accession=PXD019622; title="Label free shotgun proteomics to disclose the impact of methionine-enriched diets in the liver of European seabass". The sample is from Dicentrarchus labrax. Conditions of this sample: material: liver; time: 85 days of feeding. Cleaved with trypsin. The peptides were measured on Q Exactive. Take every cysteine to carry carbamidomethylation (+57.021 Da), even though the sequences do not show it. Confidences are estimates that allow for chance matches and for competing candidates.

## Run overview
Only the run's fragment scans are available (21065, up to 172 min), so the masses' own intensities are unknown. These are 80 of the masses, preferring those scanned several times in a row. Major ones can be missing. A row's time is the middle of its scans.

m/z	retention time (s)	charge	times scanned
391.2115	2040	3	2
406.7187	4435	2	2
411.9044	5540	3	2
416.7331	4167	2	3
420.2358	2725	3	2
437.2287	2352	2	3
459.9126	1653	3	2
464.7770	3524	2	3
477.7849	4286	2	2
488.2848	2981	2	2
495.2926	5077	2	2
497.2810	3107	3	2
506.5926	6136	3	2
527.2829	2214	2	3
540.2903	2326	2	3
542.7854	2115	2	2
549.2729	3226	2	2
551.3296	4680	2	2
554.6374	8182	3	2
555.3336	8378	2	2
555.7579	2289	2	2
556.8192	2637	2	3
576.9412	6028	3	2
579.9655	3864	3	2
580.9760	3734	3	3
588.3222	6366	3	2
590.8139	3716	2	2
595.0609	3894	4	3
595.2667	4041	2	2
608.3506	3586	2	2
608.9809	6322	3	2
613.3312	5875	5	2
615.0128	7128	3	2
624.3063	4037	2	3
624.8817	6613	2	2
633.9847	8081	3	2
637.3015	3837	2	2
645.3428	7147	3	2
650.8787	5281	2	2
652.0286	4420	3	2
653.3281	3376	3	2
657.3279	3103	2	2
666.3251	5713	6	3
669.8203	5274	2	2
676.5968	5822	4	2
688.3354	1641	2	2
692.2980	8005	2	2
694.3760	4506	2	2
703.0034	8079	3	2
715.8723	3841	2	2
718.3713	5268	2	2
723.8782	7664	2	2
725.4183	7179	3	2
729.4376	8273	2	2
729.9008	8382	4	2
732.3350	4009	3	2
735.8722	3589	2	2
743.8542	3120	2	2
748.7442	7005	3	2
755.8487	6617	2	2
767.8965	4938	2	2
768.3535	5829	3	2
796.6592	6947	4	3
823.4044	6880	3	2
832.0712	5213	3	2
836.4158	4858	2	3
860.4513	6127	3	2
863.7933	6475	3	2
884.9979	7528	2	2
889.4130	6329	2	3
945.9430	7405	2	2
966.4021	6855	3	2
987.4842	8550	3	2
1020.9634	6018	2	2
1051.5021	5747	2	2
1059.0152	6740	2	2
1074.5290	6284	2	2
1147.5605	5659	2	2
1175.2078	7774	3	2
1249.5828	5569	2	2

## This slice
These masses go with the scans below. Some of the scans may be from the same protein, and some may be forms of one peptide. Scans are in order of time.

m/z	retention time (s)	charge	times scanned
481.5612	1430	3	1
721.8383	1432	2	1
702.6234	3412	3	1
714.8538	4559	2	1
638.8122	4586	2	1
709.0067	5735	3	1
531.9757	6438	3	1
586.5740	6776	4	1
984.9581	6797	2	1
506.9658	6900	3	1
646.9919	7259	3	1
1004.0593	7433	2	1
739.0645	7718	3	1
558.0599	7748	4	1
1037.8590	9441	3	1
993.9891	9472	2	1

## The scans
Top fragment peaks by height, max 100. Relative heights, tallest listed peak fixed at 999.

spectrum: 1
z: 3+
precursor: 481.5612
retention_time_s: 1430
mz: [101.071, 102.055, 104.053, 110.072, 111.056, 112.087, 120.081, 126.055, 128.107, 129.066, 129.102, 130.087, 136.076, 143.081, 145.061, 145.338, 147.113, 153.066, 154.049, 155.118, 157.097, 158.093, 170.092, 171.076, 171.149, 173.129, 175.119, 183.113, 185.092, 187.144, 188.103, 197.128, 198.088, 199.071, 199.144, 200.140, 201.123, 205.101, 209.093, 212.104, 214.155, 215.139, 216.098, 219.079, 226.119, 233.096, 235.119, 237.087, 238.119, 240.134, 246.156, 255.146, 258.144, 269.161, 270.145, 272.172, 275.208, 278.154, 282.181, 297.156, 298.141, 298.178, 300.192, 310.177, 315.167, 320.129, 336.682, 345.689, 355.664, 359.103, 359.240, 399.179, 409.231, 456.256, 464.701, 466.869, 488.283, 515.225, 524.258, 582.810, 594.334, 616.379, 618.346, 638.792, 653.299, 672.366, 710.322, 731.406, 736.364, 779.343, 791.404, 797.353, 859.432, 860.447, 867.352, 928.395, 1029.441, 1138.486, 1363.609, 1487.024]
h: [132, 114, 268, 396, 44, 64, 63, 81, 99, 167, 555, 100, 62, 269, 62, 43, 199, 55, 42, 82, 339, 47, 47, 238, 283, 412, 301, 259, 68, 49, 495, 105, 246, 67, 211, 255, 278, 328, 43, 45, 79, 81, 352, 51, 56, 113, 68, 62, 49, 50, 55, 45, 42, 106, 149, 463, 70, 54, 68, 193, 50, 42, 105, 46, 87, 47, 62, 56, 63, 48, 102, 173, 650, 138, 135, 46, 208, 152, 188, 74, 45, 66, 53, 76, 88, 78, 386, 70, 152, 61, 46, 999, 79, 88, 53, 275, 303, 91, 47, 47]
Sequences that fit:
#1 NTVVTMSGEDHPR (0.99)
From: Low density lipoprotein receptor-related protein 1Ab (LOC127376798, A0A8C4EJQ8)
Ions assigned:
- immonium E, 102.055
- immonium M, 104.053
- immonium H, 110.072
- immonium R-NH3, 112.087
- int. SG, 145.061
- y1-NH3, 158.093
- int. VV-CO, 171.149
- int. TV-CO, 173.129
- y1, 175.119
- int. TV-H2O, 183.113
- a2, 188.103
- b2-H2O, 198.088
- b2-NH3, 199.071
- int. VV, 199.144
- int. TV, 201.123
- int. TM-CO, 205.101
- b2, 216.098
- int. MS, 219.079
- int. TM, 233.096
- int. HP, 235.119
- y2-NH3, 255.146
- y2, 272.172
- int. TVV-H2O, 282.181
- b3-H2O, 297.156
- b3-NH3, 298.141
- int. TVV, 300.192
- b3, 315.167
- int. TMS, 320.129
- y6²⁺, 355.664
- y7²⁺, 399.179
- y3, 409.231
- y8²⁺, 464.701
- y9²⁺, 515.225
- y4, 524.258
- y5, 653.299
- y6, 710.322
- y7-H2O, 779.343
- y7, 797.353
- y8, 928.395
- y9, 1029.441
Another precursor seems to contribute: KQITIEDKEIAR (3+, m/z 481.94): y2 246.156, y3 359.240, y4 488.283, y5 616.379, y6 731.406, y7 860.447

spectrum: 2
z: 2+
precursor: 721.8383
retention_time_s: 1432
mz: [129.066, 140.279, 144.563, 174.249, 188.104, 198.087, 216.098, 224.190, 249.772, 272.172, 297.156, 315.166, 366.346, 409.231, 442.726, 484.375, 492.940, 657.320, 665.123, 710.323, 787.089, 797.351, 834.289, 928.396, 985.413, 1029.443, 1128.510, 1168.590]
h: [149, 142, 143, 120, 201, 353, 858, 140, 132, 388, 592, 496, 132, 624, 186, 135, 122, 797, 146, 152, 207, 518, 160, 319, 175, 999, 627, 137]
The same neutral mass as scan 1, at another charge and at about the same time. Recurring here: scan 1's b2, b3, y2, y3, y6, y7, y8 and y9.
Sequences that fit:
#1 NTVVTMSGEDHPR (0.99)
From: Low density lipoprotein receptor-related protein 1Ab (LOC127376798, A0A8C4EJQ8)
Ions assigned:
- a2, 188.104
- b2-H2O, 198.087
- b2, 216.098
- y2, 272.172
- b3-H2O, 297.156
- b3, 315.166
- y3, 409.231
- y6, 710.323
- y7, 797.351
- y8, 928.396
- y9, 1029.443
- y10, 1128.510

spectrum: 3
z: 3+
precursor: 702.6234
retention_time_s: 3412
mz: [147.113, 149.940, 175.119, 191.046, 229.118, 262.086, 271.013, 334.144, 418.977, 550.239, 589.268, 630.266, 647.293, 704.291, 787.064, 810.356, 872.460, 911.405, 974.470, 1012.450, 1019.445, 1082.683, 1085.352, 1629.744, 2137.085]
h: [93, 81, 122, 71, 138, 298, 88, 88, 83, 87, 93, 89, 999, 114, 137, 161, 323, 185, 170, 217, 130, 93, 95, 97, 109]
Sequences that fit:
#1 TCVDIDECTTTYPCSQR (0.99)
From: Low density lipoprotein receptor-related protein 1Ab (LOC127376798, A0A8C4EJQ8)
Ions assigned:
- y1, 175.119
- int. DI, 229.118
- b2, 262.086
- y4, 550.239
- b5, 589.268
- y5-NH3, 630.266
- y5, 647.293
- b6, 704.291
- y6, 810.356
- y7, 911.405
- y8, 1012.450

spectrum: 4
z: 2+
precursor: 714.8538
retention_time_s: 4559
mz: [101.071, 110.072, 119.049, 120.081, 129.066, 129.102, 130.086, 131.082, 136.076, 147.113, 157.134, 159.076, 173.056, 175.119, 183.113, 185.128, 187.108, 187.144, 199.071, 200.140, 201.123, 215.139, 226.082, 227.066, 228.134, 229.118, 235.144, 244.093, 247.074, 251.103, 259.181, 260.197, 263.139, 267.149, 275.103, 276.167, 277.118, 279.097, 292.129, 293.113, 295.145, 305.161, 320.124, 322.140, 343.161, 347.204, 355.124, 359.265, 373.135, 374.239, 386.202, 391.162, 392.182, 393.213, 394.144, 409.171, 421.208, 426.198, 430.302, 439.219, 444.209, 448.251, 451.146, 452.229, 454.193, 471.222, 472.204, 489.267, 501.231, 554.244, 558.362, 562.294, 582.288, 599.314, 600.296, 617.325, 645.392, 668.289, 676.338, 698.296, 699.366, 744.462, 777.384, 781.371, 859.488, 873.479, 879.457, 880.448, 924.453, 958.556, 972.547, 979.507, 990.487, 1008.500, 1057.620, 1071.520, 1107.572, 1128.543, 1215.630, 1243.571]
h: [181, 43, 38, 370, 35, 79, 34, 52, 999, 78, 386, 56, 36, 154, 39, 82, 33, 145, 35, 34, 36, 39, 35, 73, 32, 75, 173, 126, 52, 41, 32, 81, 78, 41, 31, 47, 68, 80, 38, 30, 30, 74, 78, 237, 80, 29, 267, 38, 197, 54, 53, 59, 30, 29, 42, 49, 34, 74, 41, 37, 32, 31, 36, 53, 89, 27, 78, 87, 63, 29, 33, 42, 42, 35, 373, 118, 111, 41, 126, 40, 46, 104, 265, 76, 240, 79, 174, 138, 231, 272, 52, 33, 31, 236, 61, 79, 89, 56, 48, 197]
Sequences that fit:
#1 SAYVEYVQDNLK (0.99)
From: Cullin-9 (LOC127361208, A0A8P4KH06)
Ions assigned:
- immonium Q, 101.071
- y1-H2O, 129.102
- y1-NH3, 130.086
- a2, 131.082
- immonium Y, 136.076
- y1, 147.113
- b2, 159.076
- y2, 260.197
- b3, 322.140
- int. VQD, 343.161
- y3, 374.239
- int. YVE, 392.182
- a4, 393.213
- b4, 421.208
- int. QDNL, 471.222
- y4, 489.267
- y5-H2O, 599.314
- y5-NH3, 600.296
- y5, 617.325
- y6-NH3, 699.366
- y7, 879.457
- y8-H2O, 990.487
- y8, 1008.500
- y9, 1107.572
Another precursor seems to contribute: EDQVVDVSGAAVLK (2+, m/z 715.38): y3 359.265, b3 373.135, y4 430.302, b4 472.204, y6 558.362, y7 645.392, y8 744.462, y9 859.488, y10 958.556, y11 1057.620

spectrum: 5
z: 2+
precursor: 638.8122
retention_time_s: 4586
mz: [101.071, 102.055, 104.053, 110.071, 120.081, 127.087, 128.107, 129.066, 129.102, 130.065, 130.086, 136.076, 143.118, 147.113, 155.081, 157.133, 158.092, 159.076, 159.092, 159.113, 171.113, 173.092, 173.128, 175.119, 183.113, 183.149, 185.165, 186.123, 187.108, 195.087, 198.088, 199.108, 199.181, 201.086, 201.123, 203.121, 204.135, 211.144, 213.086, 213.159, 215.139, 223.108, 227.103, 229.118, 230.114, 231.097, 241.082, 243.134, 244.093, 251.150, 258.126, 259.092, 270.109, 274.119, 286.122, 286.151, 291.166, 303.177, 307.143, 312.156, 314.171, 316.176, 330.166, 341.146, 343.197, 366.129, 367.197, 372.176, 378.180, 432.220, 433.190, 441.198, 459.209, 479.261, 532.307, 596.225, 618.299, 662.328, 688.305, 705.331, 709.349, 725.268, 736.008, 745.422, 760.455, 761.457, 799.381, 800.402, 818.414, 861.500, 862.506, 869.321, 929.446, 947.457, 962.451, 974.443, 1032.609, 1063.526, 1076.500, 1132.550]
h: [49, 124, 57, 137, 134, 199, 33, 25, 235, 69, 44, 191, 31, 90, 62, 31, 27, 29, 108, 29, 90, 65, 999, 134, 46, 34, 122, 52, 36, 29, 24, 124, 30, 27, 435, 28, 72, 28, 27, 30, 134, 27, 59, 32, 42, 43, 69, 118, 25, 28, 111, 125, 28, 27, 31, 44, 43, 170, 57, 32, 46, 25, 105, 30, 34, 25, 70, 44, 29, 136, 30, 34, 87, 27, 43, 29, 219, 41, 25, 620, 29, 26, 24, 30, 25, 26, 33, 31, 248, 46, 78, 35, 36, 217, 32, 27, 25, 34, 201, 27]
Sequences that fit:
#1 SLEELSWEQR (0.99)
From: 4'-phosphopantetheine phosphatase (pank4, A0A8C4IEZ1)
Ions assigned:
- immonium Q, 101.071
- immonium E, 102.055
- y1-NH3, 158.092
- immonium W, 159.092
- a2, 173.128
- y1, 175.119
- b2-H2O, 183.113
- b2, 201.123
- int. LE-CO, 215.139
- int. EE-CO, 231.097
- int. EE-H2O, 241.082
- int. LE, 243.134
- int. EE, 259.092
- int. SW, 274.119
- y2-NH3, 286.151
- y2, 303.177
- b3-H2O, 312.156
- b3, 330.166
- int. LEE, 372.176
- y3, 432.220
- b4-H2O, 441.198
- b4, 459.209
- y4, 618.299
- y5-NH3, 688.305
- y5, 705.331
- y6-H2O, 800.402
- y6, 818.414
- y7-H2O, 929.446
- y7, 947.457
- b8, 974.443
- y8, 1076.500
Another precursor seems to contribute: TPESAALIGLYHGQVACK (3+, m/z 639.00): y1 147.113, b2 199.108, y2 307.143, y3 378.180, y6 662.328, y8 962.451, y10 1132.550

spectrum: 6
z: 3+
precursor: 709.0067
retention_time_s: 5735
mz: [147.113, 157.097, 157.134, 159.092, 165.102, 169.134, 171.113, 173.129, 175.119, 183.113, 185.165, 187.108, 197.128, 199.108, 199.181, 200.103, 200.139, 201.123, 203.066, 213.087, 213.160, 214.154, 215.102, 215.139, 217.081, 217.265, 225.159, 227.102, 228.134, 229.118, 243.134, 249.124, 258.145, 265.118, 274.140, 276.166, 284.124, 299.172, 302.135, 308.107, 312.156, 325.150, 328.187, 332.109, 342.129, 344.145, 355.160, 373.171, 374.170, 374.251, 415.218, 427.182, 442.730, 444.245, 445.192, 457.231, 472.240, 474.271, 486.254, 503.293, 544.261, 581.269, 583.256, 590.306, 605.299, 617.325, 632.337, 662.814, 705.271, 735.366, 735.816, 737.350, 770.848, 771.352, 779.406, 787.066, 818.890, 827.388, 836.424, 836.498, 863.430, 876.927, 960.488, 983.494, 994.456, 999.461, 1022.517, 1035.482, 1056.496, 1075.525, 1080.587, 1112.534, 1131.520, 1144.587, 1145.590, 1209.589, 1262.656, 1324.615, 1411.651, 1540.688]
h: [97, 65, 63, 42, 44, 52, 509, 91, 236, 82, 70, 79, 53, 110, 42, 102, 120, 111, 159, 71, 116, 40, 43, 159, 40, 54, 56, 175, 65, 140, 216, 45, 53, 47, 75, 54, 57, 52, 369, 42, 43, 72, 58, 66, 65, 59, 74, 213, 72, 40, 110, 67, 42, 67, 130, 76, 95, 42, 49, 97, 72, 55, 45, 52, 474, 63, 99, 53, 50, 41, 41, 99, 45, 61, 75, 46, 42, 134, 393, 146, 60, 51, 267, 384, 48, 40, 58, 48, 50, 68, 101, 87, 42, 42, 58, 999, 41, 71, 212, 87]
Sequences that fit:
#1 AVSDVLESDPEFGFEEAKR (0.99)
From: 4'-phosphopantetheine phosphatase (pank4, A0A8C4IEZ1)
Ions assigned:
- b2, 171.113
- y1, 175.119
- int. VL-CO, 185.165
- int. VS, 187.108
- int. PE-CO, 199.108
- int. AK, 200.139
- int. SD, 203.066
- int. DP, 213.087
- int. VL, 213.160
- int. DV, 215.102
- int. LE-CO, 215.139
- int. ES, 217.081
- int. PE, 227.102
- int. LE, 243.134
- b3, 258.145
- int. VSD-H2O, 284.124
- int. VSD, 302.135
- int. DVL, 328.187
- int. ESD, 332.109
- int. DPE, 342.129
- b4-H2O, 355.160
- b4, 373.171
- int. PEF, 374.170
- y3, 374.251
- int. SDVL, 415.218
- a5, 444.245
- int. LESD, 445.192
- int. DVLE, 457.231
- b5, 472.240
- y4, 503.293
- y10²⁺, 605.299
- y5, 632.337
- y11²⁺, 662.814
- y13²⁺, 770.848
- y13²⁺ iso1, 771.352
- y6, 779.406
- y14²⁺, 827.388
- y7, 836.424
- y15²⁺, 876.927
- y8, 983.494
- y9, 1112.534
- y10, 1209.589
- y11, 1324.615
- y12, 1411.651
- y13, 1540.688

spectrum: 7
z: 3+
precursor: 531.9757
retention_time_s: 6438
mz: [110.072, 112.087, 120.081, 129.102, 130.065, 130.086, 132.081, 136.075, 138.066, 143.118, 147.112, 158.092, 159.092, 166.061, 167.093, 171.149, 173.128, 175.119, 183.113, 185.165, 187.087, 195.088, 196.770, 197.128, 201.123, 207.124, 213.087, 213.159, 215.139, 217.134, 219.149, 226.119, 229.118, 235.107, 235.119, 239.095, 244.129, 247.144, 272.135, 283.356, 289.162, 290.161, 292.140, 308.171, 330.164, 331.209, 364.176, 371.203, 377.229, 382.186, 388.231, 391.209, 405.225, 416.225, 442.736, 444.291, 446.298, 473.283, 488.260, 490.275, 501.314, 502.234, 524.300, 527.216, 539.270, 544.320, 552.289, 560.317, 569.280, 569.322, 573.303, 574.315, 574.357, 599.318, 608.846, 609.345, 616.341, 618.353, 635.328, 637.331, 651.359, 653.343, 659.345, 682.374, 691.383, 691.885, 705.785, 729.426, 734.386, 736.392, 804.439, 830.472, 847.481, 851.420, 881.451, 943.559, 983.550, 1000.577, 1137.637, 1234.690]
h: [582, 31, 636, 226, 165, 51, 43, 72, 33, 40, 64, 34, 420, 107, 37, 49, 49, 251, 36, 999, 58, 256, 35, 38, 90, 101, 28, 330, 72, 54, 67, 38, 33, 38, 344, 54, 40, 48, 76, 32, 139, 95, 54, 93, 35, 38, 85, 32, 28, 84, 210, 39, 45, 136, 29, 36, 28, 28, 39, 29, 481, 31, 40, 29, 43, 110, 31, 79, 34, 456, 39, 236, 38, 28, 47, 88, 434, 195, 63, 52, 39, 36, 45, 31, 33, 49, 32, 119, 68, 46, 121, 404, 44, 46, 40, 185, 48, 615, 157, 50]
Sequences that fit:
#1 IVFPHGITLDLVNR (0.99)
From: Low density lipoprotein receptor-related protein 1Ab (LOC127376798, A0A8C4EJQ8)
Ions assigned:
- immonium H, 110.072
- immonium R-NH3, 112.087
- immonium F, 120.081
- y1-NH3, 158.092
- int. HG-CO, 167.093
- y1, 175.119
- a2, 185.165
- int. HG, 195.088
- int. IT-H2O, 197.128
- int. LD-CO, 201.123
- int. PH-CO, 207.124
- b2, 213.159
- int. IT, 215.139
- int. VF-CO, 219.149
- int. LD, 229.118
- int. PH, 235.119
- int. VF, 247.144
- y2-NH3, 272.135
- y2, 289.162
- int. PHG, 292.140
- int. HGI, 308.171
- int. TLD, 330.164
- y3-NH3, 371.203
- int. FPH, 382.186
- y3, 388.231
- int. PHGI, 405.225
- y4, 501.314
- y10-H2O²⁺, 560.317
- y10²⁺, 569.322
- y5-NH3, 599.318
- y11-H2O²⁺, 608.846
- y5, 616.341
- b6, 651.359
- y12-H2O²⁺, 682.374
- y12²⁺, 691.383
- y12²⁺ iso1, 691.885
- y6, 729.426
- y7, 830.472
- b8-H2O, 847.481
- y8, 943.559
- y9-NH3, 983.550
- y9, 1000.577
- y10, 1137.637
- y11, 1234.690

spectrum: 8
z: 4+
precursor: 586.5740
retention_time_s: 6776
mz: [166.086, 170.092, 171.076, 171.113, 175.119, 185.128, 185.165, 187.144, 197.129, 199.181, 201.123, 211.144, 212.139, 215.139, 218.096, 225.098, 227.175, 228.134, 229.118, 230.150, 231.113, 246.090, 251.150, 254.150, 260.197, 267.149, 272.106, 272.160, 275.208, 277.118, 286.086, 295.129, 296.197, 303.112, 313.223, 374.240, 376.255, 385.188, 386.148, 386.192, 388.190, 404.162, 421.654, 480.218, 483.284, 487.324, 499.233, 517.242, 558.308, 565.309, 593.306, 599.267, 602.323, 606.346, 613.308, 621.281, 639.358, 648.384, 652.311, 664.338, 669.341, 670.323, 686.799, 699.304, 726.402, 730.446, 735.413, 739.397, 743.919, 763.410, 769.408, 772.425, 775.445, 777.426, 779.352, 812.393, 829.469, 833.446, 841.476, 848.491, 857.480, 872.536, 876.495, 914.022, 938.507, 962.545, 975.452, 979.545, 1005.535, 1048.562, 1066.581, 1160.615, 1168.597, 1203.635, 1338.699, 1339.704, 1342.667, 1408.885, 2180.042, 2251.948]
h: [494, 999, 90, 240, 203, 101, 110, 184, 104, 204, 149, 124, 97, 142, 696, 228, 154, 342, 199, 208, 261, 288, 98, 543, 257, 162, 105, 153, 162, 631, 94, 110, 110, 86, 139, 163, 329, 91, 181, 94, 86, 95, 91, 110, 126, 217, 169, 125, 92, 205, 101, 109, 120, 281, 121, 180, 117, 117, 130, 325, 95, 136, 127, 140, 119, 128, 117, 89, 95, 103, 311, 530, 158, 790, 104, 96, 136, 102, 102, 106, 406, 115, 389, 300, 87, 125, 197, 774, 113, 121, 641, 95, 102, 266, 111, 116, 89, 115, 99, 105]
Sequences that fit:
#1 NMGTLLGLGLGLHSPLYTETKK (0.99)
From: Glucose-6-phosphatase (g6pc1a.1, A0A8P4K324)
Ions assigned:
- a2, 218.096
- int. GLG, 228.134
- b2, 246.090
- int. GTL-H2O, 254.150
- int. GTL, 272.160
- y2, 275.208
- b3-NH3, 286.086
- b3, 303.112
- y3, 376.255
- b4-H2O, 386.148
- b4, 404.162
- b5-H2O, 499.233
- b5, 517.242
- y10²⁺, 602.323
- y5, 606.346
- b6-NH3, 613.308
- b13²⁺, 639.358
- b7-H2O, 669.341
- b7-NH3, 670.323
- y13²⁺, 743.919
- y6, 769.408
- y14²⁺, 772.425
- y16²⁺, 857.480
- y17²⁺, 914.022
- y8, 979.545
- y9-H2O, 1048.562
- y9, 1066.581
- y10, 1203.635

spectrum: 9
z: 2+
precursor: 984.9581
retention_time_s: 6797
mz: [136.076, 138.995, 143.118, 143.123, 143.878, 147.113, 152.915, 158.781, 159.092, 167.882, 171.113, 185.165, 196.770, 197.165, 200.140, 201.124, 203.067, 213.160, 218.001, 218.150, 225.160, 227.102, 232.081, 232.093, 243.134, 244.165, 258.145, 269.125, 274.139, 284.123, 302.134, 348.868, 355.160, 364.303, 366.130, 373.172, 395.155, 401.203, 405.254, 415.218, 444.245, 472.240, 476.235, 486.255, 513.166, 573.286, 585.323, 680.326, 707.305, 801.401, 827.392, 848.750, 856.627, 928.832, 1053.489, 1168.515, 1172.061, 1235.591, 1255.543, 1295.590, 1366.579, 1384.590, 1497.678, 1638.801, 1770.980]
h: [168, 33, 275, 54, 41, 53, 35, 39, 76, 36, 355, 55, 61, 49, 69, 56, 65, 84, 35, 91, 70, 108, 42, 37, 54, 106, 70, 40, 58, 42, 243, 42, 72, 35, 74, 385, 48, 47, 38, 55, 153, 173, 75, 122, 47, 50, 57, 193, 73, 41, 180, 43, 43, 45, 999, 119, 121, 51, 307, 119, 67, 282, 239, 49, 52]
Compared with scan 6, the neutral mass is about 156.10 Da lighter. The peaks in common include scan 6's b2, b3, b4 and b5. Shifted by that mass: that scan's y3 to 218.150 (y2 here), y5 to 476.235 (y4 here), y7 to 680.326 (y6 here), y8 to 827.392 (y7 here), y10 to 1053.489 (y9 here).
Sequences that fit:
#1 AVSDVLESDPEFGFEEAK (0.99)
From: 4'-phosphopantetheine phosphatase (pank4, A0A8C4IEZ1)
Ions assigned:
- a2, 143.118
- y1, 147.113
- b2, 171.113
- int. VL-CO, 185.165
- y2-H2O, 200.140
- y2-NH3, 201.124
- int. SD, 203.067
- int. VL, 213.160
- y2, 218.150
- int. PE, 227.102
- int. LE, 243.134
- b3, 258.145
- int. VSD-H2O, 284.123
- int. VSD, 302.134
- b4-H2O, 355.160
- b4, 373.172
- int. VSDV, 401.203
- int. SDVL, 415.218
- a5, 444.245
- b5, 472.240
- y4, 476.235
- b6, 585.323
- y6, 680.326
- int. PEFGFE, 707.305
- b8, 801.401
- y7, 827.392
- y9, 1053.489
- y10, 1168.515
- y11, 1255.543
- y12-H2O, 1366.579
- y12, 1384.590
- y13, 1497.678

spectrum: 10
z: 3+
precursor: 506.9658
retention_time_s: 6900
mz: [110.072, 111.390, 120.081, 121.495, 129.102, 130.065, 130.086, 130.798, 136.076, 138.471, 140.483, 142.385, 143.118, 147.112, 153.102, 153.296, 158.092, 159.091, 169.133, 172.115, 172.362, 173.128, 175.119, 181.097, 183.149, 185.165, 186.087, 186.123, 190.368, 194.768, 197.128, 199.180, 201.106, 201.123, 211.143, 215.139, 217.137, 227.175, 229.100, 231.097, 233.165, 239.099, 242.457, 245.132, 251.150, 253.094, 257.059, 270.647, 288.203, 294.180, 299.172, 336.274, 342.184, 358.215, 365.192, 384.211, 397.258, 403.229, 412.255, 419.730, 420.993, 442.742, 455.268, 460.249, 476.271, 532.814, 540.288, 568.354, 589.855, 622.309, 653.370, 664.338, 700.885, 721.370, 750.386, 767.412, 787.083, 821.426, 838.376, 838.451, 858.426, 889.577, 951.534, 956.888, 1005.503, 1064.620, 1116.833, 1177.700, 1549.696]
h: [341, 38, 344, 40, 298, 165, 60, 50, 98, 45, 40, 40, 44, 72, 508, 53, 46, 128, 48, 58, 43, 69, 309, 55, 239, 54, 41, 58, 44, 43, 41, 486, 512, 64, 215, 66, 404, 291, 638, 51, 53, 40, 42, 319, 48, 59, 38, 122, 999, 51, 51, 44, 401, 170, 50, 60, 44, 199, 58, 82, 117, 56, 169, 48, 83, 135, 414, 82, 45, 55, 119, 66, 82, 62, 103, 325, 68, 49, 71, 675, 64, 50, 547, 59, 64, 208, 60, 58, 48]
Sequences that fit:
#1 LPMLLIANLHDIR (0.99)
From: Low density lipoprotein receptor-related protein 1Ab (LOC127376798, A0A8C4EJQ8)
Ions assigned:
- immonium H, 110.072
- y1-NH3, 158.092
- y1, 175.119
- a2, 183.149
- int. AN, 186.087
- int. LL-CO, 199.180
- int. PM-CO, 201.106
- b2, 211.143
- int. ML-CO, 217.137
- int. LL, 227.175
- int. PM, 229.100
- int. ML, 245.132
- int. LH, 251.150
- int. HD, 253.094
- y4²⁺, 270.647
- y2, 288.203
- int. IAN, 299.172
- b3, 342.184
- int. MLL, 358.215
- int. NLH, 365.192
- y6²⁺, 384.211
- y3, 403.229
- int. LIAN, 412.255
- y7²⁺, 419.730
- b4, 455.268
- y8²⁺, 476.271
- y9²⁺, 532.814
- y4, 540.288
- b5, 568.354
- y5, 653.370
- y6-NH3, 750.386
- y6, 767.412
- y7-NH3, 821.426
- y7, 838.451
- y8, 951.534
- y9, 1064.620
- y10, 1177.700

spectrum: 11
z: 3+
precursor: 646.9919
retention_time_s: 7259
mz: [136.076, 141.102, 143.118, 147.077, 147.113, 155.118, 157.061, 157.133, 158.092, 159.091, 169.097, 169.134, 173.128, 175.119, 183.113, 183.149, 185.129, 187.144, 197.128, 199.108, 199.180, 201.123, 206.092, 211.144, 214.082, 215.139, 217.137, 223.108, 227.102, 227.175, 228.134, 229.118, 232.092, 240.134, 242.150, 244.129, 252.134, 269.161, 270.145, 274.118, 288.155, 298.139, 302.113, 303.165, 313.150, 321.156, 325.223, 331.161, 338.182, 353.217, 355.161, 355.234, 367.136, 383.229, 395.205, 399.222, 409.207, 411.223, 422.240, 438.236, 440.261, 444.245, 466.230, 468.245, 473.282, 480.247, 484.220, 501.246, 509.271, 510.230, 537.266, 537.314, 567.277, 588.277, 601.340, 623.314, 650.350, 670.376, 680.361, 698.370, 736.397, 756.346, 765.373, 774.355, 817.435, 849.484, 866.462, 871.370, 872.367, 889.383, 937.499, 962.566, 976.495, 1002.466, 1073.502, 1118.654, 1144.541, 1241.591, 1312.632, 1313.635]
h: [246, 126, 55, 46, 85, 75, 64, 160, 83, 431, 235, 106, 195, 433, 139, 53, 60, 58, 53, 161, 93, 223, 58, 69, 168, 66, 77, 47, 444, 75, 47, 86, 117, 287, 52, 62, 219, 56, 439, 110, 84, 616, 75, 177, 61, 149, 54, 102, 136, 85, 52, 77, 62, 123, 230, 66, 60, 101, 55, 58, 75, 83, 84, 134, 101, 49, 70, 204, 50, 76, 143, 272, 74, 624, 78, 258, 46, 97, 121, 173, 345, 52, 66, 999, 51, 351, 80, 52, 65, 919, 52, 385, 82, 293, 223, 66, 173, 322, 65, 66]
Sequences that fit:
#1 LSSLPEAPAAIDWSYYR (0.99)
From: a variant or close relative of ATP synthase subunit d, mitochondrial (atp5pd, A0A8P4KGJ6)
Ions assigned:
- immonium Y, 136.076
- int. AP-CO, 141.102
- int. AI-CO, 157.133
- y1-NH3, 158.092
- immonium W, 159.091
- int. AP, 169.097
- a2, 173.128
- y1, 175.119
- b2-H2O, 183.113
- int. LP-CO, 183.149
- int. AI, 185.129
- int. PE-CO, 199.108
- b2, 201.123
- int. LP, 211.144
- int. PE, 227.102
- int. ID, 229.118
- int. APA, 240.134
- b3-H2O, 270.145
- int. WS, 274.118
- b3, 288.155
- int. PEA, 298.139
- int. DW, 302.113
- y2-NH3, 321.156
- y2, 338.182
- int. PAAI, 353.217
- b4-H2O, 383.229
- int. LPEA, 411.223
- int. PEAPA, 466.230
- int. PAAID, 468.245
- y3-NH3, 484.220
- y3, 501.246
- int. PEAPAA, 537.266
- y4, 588.277
- a7, 670.376
- b7-H2O, 680.361
- b7, 698.370
- y5-H2O, 756.346
- y5, 774.355
- b9, 866.462
- y6-H2O, 871.370
- y6, 889.383
- b10, 937.499
- y7, 1002.466
- y8, 1073.502
- y9, 1144.541
- y10, 1241.591
- y11, 1312.632
- y11 iso1, 1313.635

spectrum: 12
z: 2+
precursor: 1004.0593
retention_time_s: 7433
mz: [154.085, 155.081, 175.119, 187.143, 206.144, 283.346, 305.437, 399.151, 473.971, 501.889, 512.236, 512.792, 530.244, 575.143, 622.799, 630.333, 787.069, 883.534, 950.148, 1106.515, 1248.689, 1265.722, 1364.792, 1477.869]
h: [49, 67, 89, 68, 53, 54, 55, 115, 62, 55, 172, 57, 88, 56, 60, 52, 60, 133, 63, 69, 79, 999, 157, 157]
Sequences that fit:
#1 EGETIIVPGVEGPIVTQIR (0.90)
From: Eukaryotic translation initiation factor 5B (eif5b, A0A8C4DPE4)
Ions assigned:
- int. PG, 155.081
- y1, 175.119
- b4-H2O, 399.151
- b5-H2O, 512.236
- b5, 530.244
- y8, 883.534
- y12-NH3, 1248.689
- y12, 1265.722
- y13, 1364.792
- y14, 1477.869

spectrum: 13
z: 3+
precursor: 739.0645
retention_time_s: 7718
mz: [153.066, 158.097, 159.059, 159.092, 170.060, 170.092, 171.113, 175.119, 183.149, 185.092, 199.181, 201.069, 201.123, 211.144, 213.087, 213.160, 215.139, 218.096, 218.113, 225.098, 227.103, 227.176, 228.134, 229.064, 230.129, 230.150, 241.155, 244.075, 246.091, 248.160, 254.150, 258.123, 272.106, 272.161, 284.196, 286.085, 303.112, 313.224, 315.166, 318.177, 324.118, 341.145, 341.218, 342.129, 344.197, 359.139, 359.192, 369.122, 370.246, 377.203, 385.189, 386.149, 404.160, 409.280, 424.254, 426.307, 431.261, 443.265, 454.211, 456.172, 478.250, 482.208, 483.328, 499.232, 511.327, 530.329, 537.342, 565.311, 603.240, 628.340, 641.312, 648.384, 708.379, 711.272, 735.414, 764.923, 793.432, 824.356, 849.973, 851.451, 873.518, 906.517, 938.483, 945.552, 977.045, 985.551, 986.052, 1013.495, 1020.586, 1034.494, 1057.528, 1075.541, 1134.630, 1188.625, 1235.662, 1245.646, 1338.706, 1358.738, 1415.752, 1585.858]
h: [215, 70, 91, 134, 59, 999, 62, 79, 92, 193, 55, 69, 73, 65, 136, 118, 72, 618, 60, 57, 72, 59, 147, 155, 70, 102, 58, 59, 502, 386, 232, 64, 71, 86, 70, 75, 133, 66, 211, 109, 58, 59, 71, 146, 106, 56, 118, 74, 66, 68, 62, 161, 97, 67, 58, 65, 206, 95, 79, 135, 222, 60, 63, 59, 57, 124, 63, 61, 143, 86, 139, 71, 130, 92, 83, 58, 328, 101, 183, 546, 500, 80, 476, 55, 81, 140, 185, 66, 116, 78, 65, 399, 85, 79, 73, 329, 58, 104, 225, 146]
Against scan 8, the neutral mass is about 128.10 Da lighter. The peaks in common include that scan's b2, b3 and b4. Shifted by that mass: that scan's y3 to 248.160 (y2 here), y5 to 478.250 (y4 here), y6 to 641.312 (y5 here), y8 to 851.451 (y7 here), y9 to 938.483 (y8 here).
Sequences that fit:
#1 NMGTLLGLGLGLHSPLYTETK (0.99)
From: Glucose-6-phosphatase (g6pc1a.1, A0A8P4K324)
Ions assigned:
- int. LG, 171.113
- int. PL-CO, 183.149
- int. SP, 185.092
- int. LL-CO, 199.181
- int. PL, 211.144
- int. TL, 215.139
- a2, 218.096
- int. HS, 225.098
- int. LL, 227.176
- int. GLG, 228.134
- b2-NH3, 229.064
- y2-H2O, 230.150
- b2, 246.091
- y2, 248.160
- int. GTL-H2O, 254.150
- int. GTL, 272.161
- int. LLG, 284.196
- b3-NH3, 286.085
- b3, 303.112
- int. LGLG, 341.218
- y3-H2O, 359.192
- y3, 377.203
- b4-H2O, 386.149
- b4, 404.160
- y4, 478.250
- b5-H2O, 499.232
- y5, 641.312
- y13²⁺, 708.379
- y14²⁺, 764.923
- y15²⁺, 793.432
- y16²⁺, 849.973
- y7, 851.451
- y17²⁺, 906.517
- y8, 938.483
- y19-NH3²⁺, 977.045
- y19²⁺, 985.551
- y19²⁺ iso1, 986.052
- y9-H2O, 1057.528
- y9, 1075.541
- y10, 1188.625
- y11, 1245.646
- y12, 1358.738
- y13, 1415.752
- y15, 1585.858
Another precursor seems to contribute: DPENFPFVVLGNK (2+, m/z 738.38): b2 213.087, y3 318.177, b3 342.129, y4 431.261, b4 456.172, y5 530.329, b5 603.240, y8 873.518, y9 1020.586, y10 1134.630

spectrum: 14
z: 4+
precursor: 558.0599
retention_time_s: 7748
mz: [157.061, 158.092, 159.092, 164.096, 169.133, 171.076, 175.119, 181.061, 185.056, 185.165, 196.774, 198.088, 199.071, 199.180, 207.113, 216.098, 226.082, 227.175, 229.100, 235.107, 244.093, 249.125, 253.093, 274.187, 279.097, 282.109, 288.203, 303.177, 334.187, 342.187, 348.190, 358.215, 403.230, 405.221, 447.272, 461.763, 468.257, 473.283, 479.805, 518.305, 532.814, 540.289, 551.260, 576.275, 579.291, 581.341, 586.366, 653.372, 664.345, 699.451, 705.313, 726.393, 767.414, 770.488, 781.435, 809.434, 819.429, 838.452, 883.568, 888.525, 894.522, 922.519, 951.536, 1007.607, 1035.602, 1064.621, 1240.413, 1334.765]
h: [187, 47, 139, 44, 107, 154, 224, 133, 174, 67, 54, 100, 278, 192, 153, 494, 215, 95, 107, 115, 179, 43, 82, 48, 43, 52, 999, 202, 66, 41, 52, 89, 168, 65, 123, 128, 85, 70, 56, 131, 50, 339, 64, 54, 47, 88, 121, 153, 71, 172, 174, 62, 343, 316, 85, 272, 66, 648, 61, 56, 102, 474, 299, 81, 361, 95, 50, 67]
Compared with scan 10, the neutral mass is about 710.33 Da heavier. The peaks in common include that scan's y3, y4, y5, y6, y7, y8, y9 and y9²⁺.
Sequences that fit:
#1 NEPVDRLPMLLIANLHDIR (0.99)
From: Low density lipoprotein receptor-related protein 1Ab (LOC127376798, A0A8C4EJQ8)
Ions assigned:
- y1-NH3, 158.092
- y1, 175.119
- int. LL-CO, 199.180
- a2, 216.098
- b2-H2O, 226.082
- int. LL, 227.175
- int. PM, 229.100
- b2, 244.093
- int. HD, 253.093
- y2, 288.203
- int. LPM, 342.187
- int. MLL, 358.215
- y3, 403.230
- int. PVDR, 468.257
- y9²⁺, 532.814
- y4, 540.289
- int. PVDRL, 581.341
- y5, 653.372
- y6, 767.414
- y7, 838.452
- y8, 951.536
- y9, 1064.621

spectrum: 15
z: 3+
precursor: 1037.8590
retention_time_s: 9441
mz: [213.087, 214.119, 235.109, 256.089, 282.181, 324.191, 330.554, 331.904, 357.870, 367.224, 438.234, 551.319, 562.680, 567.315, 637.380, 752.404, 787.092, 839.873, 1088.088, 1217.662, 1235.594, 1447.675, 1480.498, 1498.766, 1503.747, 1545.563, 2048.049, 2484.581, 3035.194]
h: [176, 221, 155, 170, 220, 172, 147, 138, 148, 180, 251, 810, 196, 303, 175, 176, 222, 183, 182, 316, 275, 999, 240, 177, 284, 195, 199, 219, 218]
Sequences that fit:
#1 [Gln->pyro-Glu]-QLVNLPLLQDPSSYIPDTMDLTEDALAR (0.60)
From: 4'-phosphopantetheine phosphatase (pank4, A0A8C4IEZ1), if the peptide is right
Ions assigned:
- b3, 324.191
- b4, 438.234
- b5, 551.319
- int. PLLQD, 567.315
- y11, 1235.594
- y13, 1447.675

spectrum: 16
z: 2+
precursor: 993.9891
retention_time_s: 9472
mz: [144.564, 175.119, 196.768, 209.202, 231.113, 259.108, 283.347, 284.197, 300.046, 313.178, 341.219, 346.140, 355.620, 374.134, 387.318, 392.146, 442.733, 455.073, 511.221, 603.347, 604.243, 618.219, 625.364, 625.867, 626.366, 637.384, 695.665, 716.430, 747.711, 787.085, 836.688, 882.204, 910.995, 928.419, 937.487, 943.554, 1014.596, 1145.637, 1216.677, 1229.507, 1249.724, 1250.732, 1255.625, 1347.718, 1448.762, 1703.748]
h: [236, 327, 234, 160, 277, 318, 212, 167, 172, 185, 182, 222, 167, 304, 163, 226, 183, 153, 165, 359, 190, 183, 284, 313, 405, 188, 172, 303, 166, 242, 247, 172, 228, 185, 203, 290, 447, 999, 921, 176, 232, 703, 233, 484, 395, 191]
Sequences that fit:
#1 EFDFTMAMANLISELVR (0.99)
From: Cullin-9 (LOC127361208, A0A8P4KH06)
Ions assigned:
- y1, 175.119
- b2-H2O, 259.108
- int. NLI, 341.219
- b3-H2O, 374.134
- b3, 392.146
- int. FDFT, 511.221
- y5, 603.347
- y6, 716.430
- y8, 943.554
- y9, 1014.596
- y10, 1145.637
- y11, 1216.677
- y12, 1347.718
- y13, 1448.762

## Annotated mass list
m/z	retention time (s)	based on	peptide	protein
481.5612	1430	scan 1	NTVVTMSGEDHPR	Low density lipoprotein receptor-related protein 1Ab (A0A8C4EJQ8)
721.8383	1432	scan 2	NTVVTMSGEDHPR	Low density lipoprotein receptor-related protein 1Ab (A0A8C4EJQ8)
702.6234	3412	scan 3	TCVDIDECTTTYPCSQR	Low density lipoprotein receptor-related protein 1Ab (A0A8C4EJQ8)
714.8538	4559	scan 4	SAYVEYVQDNLK	Cullin-9 (A0A8P4KH06)
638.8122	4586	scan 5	SLEELSWEQR	pank4
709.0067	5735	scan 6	AVSDVLESDPEFGFEEAKR	pank4
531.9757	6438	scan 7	IVFPHGITLDLVNR	Low density lipoprotein receptor-related protein 1Ab (A0A8C4EJQ8)
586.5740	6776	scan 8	NMGTLLGLGLGLHSPLYTETKK	g6pc1a.1
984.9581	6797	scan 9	AVSDVLESDPEFGFEEAK	pank4
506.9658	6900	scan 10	LPMLLIANLHDIR	Low density lipoprotein receptor-related protein 1Ab (A0A8C4EJQ8)
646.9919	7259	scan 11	LSSLPEAPAAIDWSYYR	a variant or close relative of atp5pd
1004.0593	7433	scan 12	EGETIIVPGVEGPIVTQIR	eif5b
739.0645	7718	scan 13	NMGTLLGLGLGLHSPLYTETK	g6pc1a.1
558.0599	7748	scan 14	NEPVDRLPMLLIANLHDIR	Low density lipoprotein receptor-related protein 1Ab (A0A8C4EJQ8)
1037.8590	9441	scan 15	[Gln->pyro-Glu]-QLVNLPLLQDPSSYIPDTMDLTEDALAR (uncertain)	pank4, if the peptide is right
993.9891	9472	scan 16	EFDFTMAMANLISELVR	Cullin-9 (A0A8P4KH06)

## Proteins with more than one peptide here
- Scans 1, 2, 3, 7, 10 and 14: 5 peptides of Low density lipoprotein receptor-related protein 1Ab (LOC127376798, A0A8C4EJQ8). These scans cover residues 200-218, 373-386, 2321-2333 and 2978-2994 of its 4566 residues.
- Scans 4 and 16: 2 peptides of Cullin-9 (LOC127361208, A0A8P4KH06). These scans cover residues 391-407 and 492-503 of its 2653 residues.
- Scans 5, 6 and 9: 3 peptides of 4'-phosphopantetheine phosphatase (pank4, A0A8C4IEZ1). These scans cover residues 542-551 and 571-589 of its 783 residues. Scan 15 may belong here too.
- Scans 8 and 13: 2 peptides of Glucose-6-phosphatase (g6pc1a.1, A0A8P4K324). These scans cover residues 260-281 of its 352 residues.